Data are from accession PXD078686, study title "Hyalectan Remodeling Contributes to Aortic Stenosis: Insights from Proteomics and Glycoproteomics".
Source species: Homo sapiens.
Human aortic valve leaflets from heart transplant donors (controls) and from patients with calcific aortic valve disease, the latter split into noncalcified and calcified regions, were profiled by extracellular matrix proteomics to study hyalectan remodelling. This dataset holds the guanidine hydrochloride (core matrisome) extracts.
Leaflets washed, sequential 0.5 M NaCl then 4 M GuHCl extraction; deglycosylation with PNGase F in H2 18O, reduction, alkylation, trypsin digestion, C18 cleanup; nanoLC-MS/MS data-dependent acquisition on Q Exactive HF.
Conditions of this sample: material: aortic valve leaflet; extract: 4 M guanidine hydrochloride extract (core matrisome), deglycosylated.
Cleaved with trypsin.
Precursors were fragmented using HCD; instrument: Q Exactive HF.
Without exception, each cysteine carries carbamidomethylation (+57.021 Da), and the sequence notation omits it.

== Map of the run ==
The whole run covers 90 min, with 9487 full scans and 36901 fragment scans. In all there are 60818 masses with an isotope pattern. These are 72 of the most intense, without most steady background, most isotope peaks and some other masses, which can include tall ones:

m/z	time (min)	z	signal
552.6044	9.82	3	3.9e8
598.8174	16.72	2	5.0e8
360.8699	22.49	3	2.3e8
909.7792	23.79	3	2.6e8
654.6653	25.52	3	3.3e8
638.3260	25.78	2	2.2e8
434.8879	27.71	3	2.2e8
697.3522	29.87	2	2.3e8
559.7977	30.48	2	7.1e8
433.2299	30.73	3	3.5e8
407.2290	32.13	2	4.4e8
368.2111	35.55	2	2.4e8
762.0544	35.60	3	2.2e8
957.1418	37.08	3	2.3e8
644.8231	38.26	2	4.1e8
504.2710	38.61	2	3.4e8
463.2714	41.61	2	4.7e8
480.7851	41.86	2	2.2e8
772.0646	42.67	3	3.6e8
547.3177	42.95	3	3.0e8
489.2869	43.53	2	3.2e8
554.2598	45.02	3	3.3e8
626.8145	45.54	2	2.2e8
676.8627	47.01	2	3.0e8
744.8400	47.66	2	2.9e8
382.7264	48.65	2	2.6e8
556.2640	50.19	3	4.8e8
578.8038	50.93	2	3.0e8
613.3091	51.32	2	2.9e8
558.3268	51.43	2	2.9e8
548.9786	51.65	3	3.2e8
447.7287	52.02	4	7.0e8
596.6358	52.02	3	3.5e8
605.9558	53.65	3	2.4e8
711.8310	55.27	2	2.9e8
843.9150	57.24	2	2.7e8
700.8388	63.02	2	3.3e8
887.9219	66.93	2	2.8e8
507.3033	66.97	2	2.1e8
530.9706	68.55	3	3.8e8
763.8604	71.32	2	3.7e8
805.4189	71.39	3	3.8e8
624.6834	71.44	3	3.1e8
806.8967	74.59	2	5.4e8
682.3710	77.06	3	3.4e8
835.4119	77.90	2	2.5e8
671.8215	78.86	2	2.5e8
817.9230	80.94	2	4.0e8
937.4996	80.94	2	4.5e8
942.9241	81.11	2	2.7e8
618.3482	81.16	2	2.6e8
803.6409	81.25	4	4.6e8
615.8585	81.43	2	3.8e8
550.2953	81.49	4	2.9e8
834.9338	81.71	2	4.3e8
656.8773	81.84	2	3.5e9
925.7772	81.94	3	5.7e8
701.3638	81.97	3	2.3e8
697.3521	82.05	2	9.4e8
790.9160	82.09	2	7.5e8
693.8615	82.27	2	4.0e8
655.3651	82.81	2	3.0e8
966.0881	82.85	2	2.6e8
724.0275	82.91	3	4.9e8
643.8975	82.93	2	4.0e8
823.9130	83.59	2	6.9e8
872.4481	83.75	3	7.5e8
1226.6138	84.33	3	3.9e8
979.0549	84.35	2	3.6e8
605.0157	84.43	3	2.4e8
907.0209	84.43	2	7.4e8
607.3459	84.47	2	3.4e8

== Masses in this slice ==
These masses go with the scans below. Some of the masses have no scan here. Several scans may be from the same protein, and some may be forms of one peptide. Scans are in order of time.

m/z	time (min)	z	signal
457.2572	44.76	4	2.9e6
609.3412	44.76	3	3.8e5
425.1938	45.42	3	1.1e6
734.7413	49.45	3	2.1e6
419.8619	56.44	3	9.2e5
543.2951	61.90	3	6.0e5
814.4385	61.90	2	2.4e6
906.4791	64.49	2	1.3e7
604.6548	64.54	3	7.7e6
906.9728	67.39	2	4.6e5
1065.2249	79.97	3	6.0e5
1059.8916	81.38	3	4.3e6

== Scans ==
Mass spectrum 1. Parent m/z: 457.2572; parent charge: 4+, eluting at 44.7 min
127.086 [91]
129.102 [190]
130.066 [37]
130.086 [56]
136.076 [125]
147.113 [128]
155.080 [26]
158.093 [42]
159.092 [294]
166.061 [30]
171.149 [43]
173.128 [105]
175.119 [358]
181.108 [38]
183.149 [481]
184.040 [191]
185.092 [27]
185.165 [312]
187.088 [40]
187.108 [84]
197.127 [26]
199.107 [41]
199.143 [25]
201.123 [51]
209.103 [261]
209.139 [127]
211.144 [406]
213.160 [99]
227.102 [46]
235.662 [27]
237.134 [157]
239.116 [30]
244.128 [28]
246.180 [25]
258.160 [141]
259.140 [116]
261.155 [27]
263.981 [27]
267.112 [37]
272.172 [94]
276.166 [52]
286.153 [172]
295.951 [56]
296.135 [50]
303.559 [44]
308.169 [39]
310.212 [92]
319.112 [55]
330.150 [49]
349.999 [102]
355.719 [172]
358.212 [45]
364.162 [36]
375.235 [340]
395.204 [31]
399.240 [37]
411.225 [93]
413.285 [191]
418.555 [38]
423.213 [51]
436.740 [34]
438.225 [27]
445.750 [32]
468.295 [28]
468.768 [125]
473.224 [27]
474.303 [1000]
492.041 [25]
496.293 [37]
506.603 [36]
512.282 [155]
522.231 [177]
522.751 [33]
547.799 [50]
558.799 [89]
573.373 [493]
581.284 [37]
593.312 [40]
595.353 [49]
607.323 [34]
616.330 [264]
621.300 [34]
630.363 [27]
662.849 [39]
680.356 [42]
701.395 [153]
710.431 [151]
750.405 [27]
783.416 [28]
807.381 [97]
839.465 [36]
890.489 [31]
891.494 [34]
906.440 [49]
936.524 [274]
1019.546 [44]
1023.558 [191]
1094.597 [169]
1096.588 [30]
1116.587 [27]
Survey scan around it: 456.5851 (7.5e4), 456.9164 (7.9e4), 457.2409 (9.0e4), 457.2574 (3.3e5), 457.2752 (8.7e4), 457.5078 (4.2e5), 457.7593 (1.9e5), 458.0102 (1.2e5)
Marked peaks: y1 +R 175.119, y2 +T 276.166, y3 +V 375.235, y4 +V 474.303, y5 +V 573.373, y6 +H 710.431, y6²⁺ 355.719, y7 +E 839.465, y8 +P 936.524, y8²⁺ 468.768, y9 +S 1023.558, y9²⁺ 512.282, y10 +A 1094.597, y10²⁺ 547.799, y11²⁺ +H 616.330, y11³⁺ 411.225, b2 +PL 211.144, b3 +V 310.212, b4 +W 496.293, b5 +V 595.353, b8 +HAS 890.489, b8²⁺ 445.750, b10 +PE 1116.587, b10²⁺ 558.799, b11³⁺ +H 418.555, y1-NH3 158.093, y2-H2O 258.160, y2-NH3 259.140, y3-NH3 358.212, y11-H2O²⁺ 607.323, b8-H2O²⁺ 436.740, a2 183.149, a4 468.295, internal-VV-CO 171.149, internal-VT-CO 173.128, internal-HA-CO 181.108, internal-SP 185.092, internal-LV-CO 185.165, internal-PE-CO 199.107, internal-VV 199.143, internal-VT 201.123, internal-HA 209.103, internal-VH-CO 209.139, internal-LV 213.160, internal-PE 227.102, internal-VH 237.134, internal-VW 286.153, internal-HAS 296.135, internal-VHA 308.169, internal-PEH 364.162, internal-VHAS 395.204, internal-LVW 399.240, internal-WVH 423.213, imm(W) 159.092, b8 13C 891.494
Assignment: PLVWVHASPEHVVVTR
Confidence in the match: 0.99
Other possibilities: none close

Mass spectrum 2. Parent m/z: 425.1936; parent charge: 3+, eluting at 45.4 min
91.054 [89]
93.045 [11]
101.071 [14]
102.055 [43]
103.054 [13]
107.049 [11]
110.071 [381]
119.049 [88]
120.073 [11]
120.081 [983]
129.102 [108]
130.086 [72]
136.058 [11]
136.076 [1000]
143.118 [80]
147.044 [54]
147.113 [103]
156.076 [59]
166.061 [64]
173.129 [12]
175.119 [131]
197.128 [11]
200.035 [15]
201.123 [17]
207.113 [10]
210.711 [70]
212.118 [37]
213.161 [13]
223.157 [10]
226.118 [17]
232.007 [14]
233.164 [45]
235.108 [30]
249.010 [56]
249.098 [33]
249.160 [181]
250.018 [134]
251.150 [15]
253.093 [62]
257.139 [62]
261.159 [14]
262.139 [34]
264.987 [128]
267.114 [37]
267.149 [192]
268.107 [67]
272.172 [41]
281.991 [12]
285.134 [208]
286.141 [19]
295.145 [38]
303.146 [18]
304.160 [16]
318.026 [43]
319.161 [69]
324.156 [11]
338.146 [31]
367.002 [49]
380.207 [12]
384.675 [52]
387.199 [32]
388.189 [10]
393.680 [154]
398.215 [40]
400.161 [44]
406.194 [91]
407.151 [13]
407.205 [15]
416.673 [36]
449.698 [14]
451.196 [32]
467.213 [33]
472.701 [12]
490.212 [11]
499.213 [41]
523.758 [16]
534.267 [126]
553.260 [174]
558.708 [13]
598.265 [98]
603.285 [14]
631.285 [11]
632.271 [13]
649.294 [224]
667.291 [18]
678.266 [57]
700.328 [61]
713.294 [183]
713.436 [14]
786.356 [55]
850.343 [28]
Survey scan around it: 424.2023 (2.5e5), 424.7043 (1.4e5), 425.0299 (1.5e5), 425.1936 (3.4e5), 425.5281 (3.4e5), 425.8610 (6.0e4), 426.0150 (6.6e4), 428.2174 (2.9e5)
Marked peaks: y1 +R 175.119, y2 +E 304.160, y3 +M[+15.9949] 451.196, y4 +F 598.265, y5 +N[+0.9840] 713.294, y6 +H 850.343, y7²⁺ +F 499.213, y3-CH4SO 387.199, y4-CH4SO 534.267, y5-CH4SO 649.294, y6-CH4SO 786.356, y6-H2O²⁺ 416.673, y7-CH4SO²⁺ 467.213, y7-H2O²⁺ 490.212, a2 249.160, internal-IF-CO 233.164, internal-HN[+0.9840] 253.093, internal-FH-CO 257.139, internal-IF 261.159, internal-FH 285.134, internal-FHN[+0.9840] 400.161, imm(E) 102.055, imm(H) 110.071, imm(F) 120.081, imm(Y) 136.076
Assignment: YIFHN[+0.9840]FM[+15.9949]ER
Confidence in the match: 0.90
Other possibilities: none close

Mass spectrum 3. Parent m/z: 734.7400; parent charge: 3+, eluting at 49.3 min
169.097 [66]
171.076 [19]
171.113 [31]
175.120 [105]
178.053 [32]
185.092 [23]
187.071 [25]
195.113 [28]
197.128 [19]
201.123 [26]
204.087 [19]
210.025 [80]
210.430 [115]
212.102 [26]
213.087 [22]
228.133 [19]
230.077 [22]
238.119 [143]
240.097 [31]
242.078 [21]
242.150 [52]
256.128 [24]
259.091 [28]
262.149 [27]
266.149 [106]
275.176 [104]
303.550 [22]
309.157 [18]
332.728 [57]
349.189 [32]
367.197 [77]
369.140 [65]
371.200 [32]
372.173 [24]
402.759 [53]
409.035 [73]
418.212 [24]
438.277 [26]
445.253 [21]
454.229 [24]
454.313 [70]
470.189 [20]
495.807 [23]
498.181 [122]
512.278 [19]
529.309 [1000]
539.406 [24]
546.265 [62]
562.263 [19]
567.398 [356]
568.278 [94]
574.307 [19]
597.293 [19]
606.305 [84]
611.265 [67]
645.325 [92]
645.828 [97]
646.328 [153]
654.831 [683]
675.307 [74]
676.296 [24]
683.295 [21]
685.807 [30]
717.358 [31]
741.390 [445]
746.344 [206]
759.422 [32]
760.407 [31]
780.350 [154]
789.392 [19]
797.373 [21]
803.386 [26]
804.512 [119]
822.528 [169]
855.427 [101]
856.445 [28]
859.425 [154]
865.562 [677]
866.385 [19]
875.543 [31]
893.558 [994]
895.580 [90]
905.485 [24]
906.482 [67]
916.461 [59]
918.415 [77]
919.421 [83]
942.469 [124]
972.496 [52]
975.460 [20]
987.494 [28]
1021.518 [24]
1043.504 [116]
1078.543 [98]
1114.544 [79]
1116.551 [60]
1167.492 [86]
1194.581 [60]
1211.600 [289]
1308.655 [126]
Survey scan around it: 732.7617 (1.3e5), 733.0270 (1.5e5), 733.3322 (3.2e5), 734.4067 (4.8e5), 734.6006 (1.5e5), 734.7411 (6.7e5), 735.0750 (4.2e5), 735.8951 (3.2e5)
Marked peaks: y1 +R 175.120, y2 +S 262.149, y5 +PAV 529.309, y7 +PD 741.390, y7²⁺ 371.200, y8 +N 855.427, y9 +S 942.469, y10 +T 1043.504, y11 +A 1114.544, y12 +P 1211.600, y12²⁺ 606.305, y13 +P 1308.655, y13²⁺ 654.831, b4 454.313, b5 +L 567.398, b6²⁺ +P 332.728, b8 +AS 822.528, b9 +A 893.558, b10²⁺ +P 495.807, y5-NH3 512.278, y12-NH3 1194.581, y12-H2O²⁺ 597.293, y13-H2O²⁺ 645.828, y13-NH3²⁺ 646.328, b8-H2O 804.512, b8-H2O²⁺ 402.759, b9-H2O 875.543, b9-H2O²⁺ 438.277, a5 539.406, a9 865.562, internal-PA 169.097, internal-AV 171.113, internal-PD-CO 185.092, internal-PP 195.113, internal-NP 212.102, internal-PD 213.087, internal-PAS-H2O 238.119, internal-PAS 256.128, internal-APP 266.149, internal-PPAT 367.197, internal-PPATS 454.229
Assignment: RLAILPASAPPATSNPDPAVSR via the M+1 peak
Confidence in the match: 0.99
Other possibilities: none close

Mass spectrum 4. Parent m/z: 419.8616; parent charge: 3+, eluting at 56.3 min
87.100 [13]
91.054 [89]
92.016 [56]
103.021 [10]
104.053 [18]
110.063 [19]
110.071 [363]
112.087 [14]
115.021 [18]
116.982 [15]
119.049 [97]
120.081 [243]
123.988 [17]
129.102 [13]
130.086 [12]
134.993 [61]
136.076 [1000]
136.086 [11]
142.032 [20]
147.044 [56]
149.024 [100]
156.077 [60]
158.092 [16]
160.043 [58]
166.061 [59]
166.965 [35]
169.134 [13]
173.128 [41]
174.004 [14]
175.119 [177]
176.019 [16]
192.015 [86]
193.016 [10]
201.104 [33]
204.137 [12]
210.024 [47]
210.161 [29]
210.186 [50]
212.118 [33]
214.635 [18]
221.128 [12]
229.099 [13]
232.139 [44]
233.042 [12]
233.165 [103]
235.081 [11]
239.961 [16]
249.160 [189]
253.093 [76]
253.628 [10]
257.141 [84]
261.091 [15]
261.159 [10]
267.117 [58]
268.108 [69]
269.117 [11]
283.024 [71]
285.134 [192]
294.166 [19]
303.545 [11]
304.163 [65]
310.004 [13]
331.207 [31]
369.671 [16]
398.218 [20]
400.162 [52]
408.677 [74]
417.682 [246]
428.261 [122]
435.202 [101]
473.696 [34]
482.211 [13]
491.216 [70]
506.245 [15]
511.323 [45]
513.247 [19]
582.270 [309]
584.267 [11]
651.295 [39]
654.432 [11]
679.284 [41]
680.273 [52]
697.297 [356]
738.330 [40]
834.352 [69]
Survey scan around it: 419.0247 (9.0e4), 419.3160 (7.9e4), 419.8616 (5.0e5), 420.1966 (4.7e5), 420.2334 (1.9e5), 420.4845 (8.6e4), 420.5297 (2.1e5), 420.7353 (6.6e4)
Compared with scan 2, this peptide measures about 16.00 Da lighter. The peaks in common include that scan's y1 and y2. Moved by the same mass, divided by the ion's charge: scan 2's y3 to 435.202, y4 to 582.270, y5 to 697.297, y6 to 834.352, y7²⁺ to 491.216.
Marked peaks: y1 +R 175.119, y2 +E 304.163, y3 +M 435.202, y4 +F 582.270, y5 +N[+0.9840] 697.297, y6 +H 834.352, y6²⁺ 417.682, y7²⁺ +F 491.216, y1-NH3 158.092, y5-H2O 679.284, y5-NH3 680.273, y6-H2O²⁺ 408.677, y7-H2O²⁺ 482.211, a2 249.160, internal-IF-CO 233.165, internal-HN[+0.9840] 253.093, internal-FH-CO 257.141, internal-ME 261.091, internal-IF 261.159, internal-FH 285.134, internal-IFH 398.218, internal-FHN[+0.9840] 400.162, internal-IFHN[+0.9840] 513.247, imm(M) 104.053, imm(H) 110.071, imm(R-NH3) 112.087, imm(F) 120.081, imm(Y) 136.076
Assignment: YIFHN[+0.9840]FMER
Confidence in the match: 0.99
Other possibilities: none close

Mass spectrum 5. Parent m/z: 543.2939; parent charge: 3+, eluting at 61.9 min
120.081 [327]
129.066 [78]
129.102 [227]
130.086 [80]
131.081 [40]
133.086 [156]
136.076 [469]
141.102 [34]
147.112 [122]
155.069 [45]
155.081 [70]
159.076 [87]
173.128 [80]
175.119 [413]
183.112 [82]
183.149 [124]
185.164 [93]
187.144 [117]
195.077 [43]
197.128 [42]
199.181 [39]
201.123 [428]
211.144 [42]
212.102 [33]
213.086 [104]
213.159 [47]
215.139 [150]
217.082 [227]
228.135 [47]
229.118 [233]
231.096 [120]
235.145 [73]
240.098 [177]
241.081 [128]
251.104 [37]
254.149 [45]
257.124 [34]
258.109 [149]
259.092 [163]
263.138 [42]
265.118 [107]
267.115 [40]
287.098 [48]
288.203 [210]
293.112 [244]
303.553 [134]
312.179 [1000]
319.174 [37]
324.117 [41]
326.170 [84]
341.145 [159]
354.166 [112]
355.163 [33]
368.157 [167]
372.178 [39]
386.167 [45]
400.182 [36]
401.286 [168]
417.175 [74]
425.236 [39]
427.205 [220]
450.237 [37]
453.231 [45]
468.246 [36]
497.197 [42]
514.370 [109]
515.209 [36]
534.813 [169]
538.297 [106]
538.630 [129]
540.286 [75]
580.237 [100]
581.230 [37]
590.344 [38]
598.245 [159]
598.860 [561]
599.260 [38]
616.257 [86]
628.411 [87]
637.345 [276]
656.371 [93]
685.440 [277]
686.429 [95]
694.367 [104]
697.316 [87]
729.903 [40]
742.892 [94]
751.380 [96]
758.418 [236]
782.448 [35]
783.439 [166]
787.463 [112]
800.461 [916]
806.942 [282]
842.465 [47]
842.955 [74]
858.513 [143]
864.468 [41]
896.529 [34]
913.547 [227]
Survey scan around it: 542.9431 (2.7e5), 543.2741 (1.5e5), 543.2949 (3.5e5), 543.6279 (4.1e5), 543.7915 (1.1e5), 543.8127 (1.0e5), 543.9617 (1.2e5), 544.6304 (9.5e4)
Marked peaks: y1 +R 175.119, y2 +I 288.203, y3 +I 401.286, y4 +L 514.370, y5 +N 628.411, y6 +G 685.440, y7 +D 800.461, y8 +L 913.547, b2 +EQ 258.109, b3 +Q 386.167, b4 +E 515.209, b5 +T 616.257, y7-H2O 782.448, y7-NH3 783.439, b2-H2O 240.098, b2-NH3 241.081, b3-H2O 368.157, b4-H2O 497.197, b5-H2O 598.245, b6-H2O 697.316, internal-DGN 287.098, internal-LDGN 400.182
Assignment: EQQETVLDGNLIIR
Confidence in the match: 0.99
Other possibilities: none close

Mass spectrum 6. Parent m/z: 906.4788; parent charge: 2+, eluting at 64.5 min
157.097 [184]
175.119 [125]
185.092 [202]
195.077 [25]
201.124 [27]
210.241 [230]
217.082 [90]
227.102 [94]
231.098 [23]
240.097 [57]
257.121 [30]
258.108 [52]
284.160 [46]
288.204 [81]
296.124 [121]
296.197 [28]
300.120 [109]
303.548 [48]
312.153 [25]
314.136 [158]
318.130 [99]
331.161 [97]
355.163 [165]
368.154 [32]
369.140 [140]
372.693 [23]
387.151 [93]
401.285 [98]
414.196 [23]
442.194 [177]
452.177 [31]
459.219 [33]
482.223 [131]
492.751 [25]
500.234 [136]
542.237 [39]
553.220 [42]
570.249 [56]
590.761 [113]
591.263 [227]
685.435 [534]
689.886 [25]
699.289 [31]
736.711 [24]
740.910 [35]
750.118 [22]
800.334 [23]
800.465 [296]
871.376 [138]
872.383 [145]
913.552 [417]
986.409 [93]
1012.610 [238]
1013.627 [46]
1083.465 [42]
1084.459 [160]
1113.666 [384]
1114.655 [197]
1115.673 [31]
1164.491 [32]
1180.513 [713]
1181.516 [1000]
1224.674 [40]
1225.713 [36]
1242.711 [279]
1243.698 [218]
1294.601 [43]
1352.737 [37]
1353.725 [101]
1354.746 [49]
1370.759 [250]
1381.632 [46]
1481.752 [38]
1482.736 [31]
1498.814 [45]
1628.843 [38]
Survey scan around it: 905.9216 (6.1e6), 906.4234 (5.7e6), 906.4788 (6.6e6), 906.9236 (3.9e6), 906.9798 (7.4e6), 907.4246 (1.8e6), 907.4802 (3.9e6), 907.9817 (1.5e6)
Against scan 5, this peptide measures about 184.08 Da heavier. Recurring here: that scan's y1, y2, y3, y6, y7 and y8. Moved by the same mass: that scan's b2 to 442.194 (b4 here), b3 to 570.249 (b5 here), b4 to 699.289 (b6 here), b5 to 800.334 (b7 here).
Marked peaks: y1 +R 175.119, y2 +I 288.204, y3 +I 401.285, y6 +GNL 685.435, y7 +D 800.465, y8 +L 913.552, y9 +V 1012.610, y10 +T 1113.666, y11 +E 1242.711, y12 +Q 1370.759, y13 +Q 1498.814, b2 +SP 185.092, b3 +E 314.136, b4 +Q 442.194, b5 +Q 570.249, b6 +E 699.289, b7 +T 800.334, y11-H2O 1224.674, y12-H2O 1352.737, y12-NH3 1353.725, y13-H2O²⁺ 740.910, b3-H2O 296.124, b5-NH3 553.220, a2 157.097, a4 414.196, internal-PE 227.102, internal-ET 231.098, internal-EQ-H2O 240.097, internal-EQ 258.108, internal-PEQ 355.163
Assignment: SPEQQETVLDGNLIIR
Confidence in the match: 0.99
Other possibilities: none close
Another precursor seems to contribute: ISETSLPPDMYECLR (2+, m/z 905.92): b2 201.124, y6 871.376, y7 986.409, y8 1083.465, y9 1180.513

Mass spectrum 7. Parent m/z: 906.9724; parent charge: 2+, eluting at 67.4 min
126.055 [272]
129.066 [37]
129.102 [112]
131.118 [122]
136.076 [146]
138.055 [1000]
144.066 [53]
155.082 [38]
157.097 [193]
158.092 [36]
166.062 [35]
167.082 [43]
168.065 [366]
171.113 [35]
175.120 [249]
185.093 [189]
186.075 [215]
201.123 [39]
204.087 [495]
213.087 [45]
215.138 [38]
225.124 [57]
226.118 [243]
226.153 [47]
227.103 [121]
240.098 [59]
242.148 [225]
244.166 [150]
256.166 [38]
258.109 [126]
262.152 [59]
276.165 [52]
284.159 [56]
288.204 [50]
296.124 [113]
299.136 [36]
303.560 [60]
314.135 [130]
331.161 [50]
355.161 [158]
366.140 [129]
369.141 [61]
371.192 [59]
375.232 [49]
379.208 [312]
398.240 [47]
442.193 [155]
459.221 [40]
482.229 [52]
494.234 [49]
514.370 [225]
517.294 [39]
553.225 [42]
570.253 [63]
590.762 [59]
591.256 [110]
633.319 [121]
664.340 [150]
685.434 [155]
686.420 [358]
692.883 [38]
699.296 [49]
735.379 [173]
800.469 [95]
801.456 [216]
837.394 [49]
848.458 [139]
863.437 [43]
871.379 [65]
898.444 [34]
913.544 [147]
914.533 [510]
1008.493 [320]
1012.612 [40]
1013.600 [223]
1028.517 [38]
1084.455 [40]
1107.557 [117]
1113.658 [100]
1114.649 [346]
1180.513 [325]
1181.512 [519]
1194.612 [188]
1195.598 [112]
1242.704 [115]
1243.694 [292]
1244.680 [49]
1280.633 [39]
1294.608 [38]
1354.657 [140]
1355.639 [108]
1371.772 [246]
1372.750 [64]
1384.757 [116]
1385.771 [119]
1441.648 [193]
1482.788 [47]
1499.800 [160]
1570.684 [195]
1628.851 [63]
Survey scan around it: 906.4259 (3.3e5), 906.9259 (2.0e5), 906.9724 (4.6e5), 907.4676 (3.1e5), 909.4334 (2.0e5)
Against scan 6, this peptide measures about 0.99 Da heavier. Recurring here: scan 6's b2, b3, b4, b5, b6, y1 and y2. Shifted by that mass: that scan's y6 to 686.420, y7 to 801.456, y8 to 914.533, y9 to 1013.600, y10 to 1114.649.
Marked peaks: y1 +R 175.120, y2 +I 288.204, y4 +LI 514.370, y6 +GN[+0.9840] 686.420, y7 +D 801.456, y8 +L 914.533, y9 +V 1013.600, y10 +T 1114.649, y11 +E 1243.694, y13 +QQ 1499.800, y14 +E 1628.851, b2 +SP 185.093, b3 +E 314.135, b4 +Q 442.193, b5 +Q 570.253, b6 +E 699.296, y1-NH3 158.092, y13-NH3 1482.788, b2-H2O 167.082, b3-H2O 296.124, b5-NH3 553.225, a2 157.097, internal-PEQ 355.161
Assignment: SPEQQETVLDGN[+0.9840]LIIR
Confidence in the match: 0.98
Other possibilities: none close

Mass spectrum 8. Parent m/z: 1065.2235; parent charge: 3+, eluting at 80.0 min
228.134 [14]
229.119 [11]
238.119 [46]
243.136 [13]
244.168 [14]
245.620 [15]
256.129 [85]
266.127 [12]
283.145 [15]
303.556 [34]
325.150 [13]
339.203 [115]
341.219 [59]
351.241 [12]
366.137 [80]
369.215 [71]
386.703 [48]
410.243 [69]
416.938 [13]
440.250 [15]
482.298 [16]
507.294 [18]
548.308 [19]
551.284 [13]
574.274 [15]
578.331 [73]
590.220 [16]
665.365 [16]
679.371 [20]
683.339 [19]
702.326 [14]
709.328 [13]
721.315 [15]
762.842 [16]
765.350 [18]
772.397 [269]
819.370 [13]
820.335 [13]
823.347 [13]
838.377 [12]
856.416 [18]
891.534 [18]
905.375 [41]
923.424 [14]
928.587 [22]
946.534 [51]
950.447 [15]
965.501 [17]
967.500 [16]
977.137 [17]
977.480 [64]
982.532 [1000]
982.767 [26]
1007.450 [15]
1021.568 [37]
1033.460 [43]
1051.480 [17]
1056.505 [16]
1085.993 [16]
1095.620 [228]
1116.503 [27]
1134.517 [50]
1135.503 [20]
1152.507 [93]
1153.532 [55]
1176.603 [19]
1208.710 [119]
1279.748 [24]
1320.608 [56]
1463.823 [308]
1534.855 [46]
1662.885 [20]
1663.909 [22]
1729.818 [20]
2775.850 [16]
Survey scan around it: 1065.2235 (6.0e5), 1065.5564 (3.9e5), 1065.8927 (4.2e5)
Marked peaks: y7 772.397, y7²⁺ 386.703, y9 +PL 982.532, y10 +L 1095.620, y10²⁺ 548.308, y11 +I 1208.710, y12 +A 1279.748, y14 +PS 1463.823, y15 +A 1534.855, y16 +Q 1662.885, b2 +IE 243.136, b5 +ETT 574.274, b6 +M[+15.9949] 721.315, b9 +TTQ 1051.480, b10 +T 1152.507, b12 +PA 1320.608, b16 1729.818, y9-NH3 965.501, b8-H2O 905.375, b9-H2O 1033.460, b10-H2O 1134.517, b10-NH3 1135.503, internal-VE 229.119, internal-APS-H2O 238.119, internal-APS 256.129, internal-PIQ 339.203, internal-PSAI 369.215, internal-APIQ 410.243, internal-PSAIL 482.298, internal-PAPIQ 507.294, internal-PAPIQA 578.331
Assignment: IEETTM[+15.9949]TTQTPAPIQAPSAILPLPGQSVER via the M+1 peak
Confidence in the match: 0.75
Other possibilities: IEETTM[+15.9949]TTQTPAPIQ[+0.9840]APSAILPLPGQSVER - 0.10

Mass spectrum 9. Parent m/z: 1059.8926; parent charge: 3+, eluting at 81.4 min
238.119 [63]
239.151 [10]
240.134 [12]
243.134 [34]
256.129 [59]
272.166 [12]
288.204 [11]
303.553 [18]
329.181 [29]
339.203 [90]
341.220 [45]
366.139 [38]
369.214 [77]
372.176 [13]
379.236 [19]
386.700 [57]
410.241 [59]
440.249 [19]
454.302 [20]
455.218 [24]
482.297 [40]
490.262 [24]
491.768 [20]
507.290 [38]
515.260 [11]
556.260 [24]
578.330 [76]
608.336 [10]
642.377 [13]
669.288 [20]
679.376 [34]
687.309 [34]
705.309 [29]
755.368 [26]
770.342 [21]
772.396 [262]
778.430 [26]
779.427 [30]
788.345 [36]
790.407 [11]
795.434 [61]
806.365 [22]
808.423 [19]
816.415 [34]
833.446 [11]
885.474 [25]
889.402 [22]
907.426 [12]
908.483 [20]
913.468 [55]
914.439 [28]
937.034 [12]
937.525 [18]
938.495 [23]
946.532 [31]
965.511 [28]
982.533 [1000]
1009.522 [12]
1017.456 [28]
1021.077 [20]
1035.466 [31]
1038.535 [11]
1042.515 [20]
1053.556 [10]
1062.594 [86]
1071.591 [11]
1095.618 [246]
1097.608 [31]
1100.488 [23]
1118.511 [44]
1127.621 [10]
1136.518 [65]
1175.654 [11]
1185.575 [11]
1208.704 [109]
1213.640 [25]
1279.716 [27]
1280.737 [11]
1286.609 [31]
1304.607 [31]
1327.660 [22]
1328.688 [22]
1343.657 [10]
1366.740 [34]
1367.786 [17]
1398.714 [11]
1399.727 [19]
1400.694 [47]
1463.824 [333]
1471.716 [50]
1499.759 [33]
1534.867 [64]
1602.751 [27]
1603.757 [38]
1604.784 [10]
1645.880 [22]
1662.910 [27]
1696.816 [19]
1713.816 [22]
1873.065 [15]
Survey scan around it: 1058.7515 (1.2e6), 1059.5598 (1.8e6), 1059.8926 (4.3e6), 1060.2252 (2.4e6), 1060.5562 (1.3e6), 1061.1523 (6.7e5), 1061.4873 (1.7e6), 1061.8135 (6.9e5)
Marked peaks: y4 490.262, y7 +PGQ 772.396, y7²⁺ 386.700, y8 +L 885.474, y9 +P 982.533, y9²⁺ 491.768, y10 +L 1095.618, y11 +I 1208.704, y14 +PSA 1463.824, y15 +A 1534.867, y16 +Q 1662.910, y18 +PI 1873.065, y18²⁺ 937.034, y20²⁺ +PA 1021.077, y21²⁺ +T 1071.591, b2 +IE 243.134, b3 +E 372.176, b6 +TTM 705.309, b7 +T 806.365, b9 +TQ 1035.466, b10 +T 1136.518, b12 +PA 1304.607, b16 1713.816, y7-NH3 755.368, y9-NH3 965.511, y16-NH3 1645.880, y21-H2O²⁺ 1062.594, b4-H2O 455.218, b5-H2O 556.260, b6-H2O 687.309, b7-H2O 788.345, b8-H2O 889.402, b9-H2O 1017.456, b10-H2O 1118.511, b12-H2O 1286.609, b16-NH3 1696.816, prec-H2O³⁺ 1053.556, internal-APS-H2O 238.119, internal-APS 256.129, internal-PIQ 339.203, internal-PSAI 369.214, internal-PAPI 379.236, internal-APIQ 410.241, internal-PSAIL 482.297, internal-PAPIQ 507.290, internal-PAPIQA 578.330
Assignment: IEETTMTTQTPAPIQAPSAILPLPGQSVER via the M+1 peak
Confidence in the match: 0.99
Other possibilities: none close

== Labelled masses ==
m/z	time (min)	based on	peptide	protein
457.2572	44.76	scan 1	PLVWVHASPEHVVVTR	ITIH4
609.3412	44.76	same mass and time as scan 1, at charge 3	PLVWVHASPEHVVVTR	ITIH4
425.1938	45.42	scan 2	YIFHN[+0.9840]FM[+15.9949]ER	ITIH4
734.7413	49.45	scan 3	RLAILPASAPPATSNPDPAVSR via the M+1 peak	ITIH4
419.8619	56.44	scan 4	YIFHN[+0.9840]FMER	ITIH4
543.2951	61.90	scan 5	EQQETVLDGNLIIR	ITIH4
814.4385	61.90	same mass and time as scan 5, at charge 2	EQQETVLDGNLIIR	ITIH4
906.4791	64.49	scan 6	SPEQQETVLDGNLIIR	ITIH4
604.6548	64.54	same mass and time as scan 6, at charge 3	SPEQQETVLDGNLIIR	ITIH4
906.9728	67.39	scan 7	SPEQQETVLDGN[+0.9840]LIIR	ITIH4
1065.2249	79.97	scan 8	IEETTM[+15.9949]TTQTPAPIQAPSAILPLPGQSVER via the M+1 peak (uncertain)	ITIH4
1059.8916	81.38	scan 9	IEETTMTTQTPAPIQAPSAILPLPGQSVER via the M+1 peak	ITIH4

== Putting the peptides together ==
- Scans 1, 2, 3, 4, 5, 6, 7, 8 and 9: 6 peptides of Inter-alpha-trypsin inhibitor heavy chain H4 (ITIH4, Q14624). These scans cover residues 225-240, 538-546, 689-710, 716-745 and 790-805 of its 930 residues.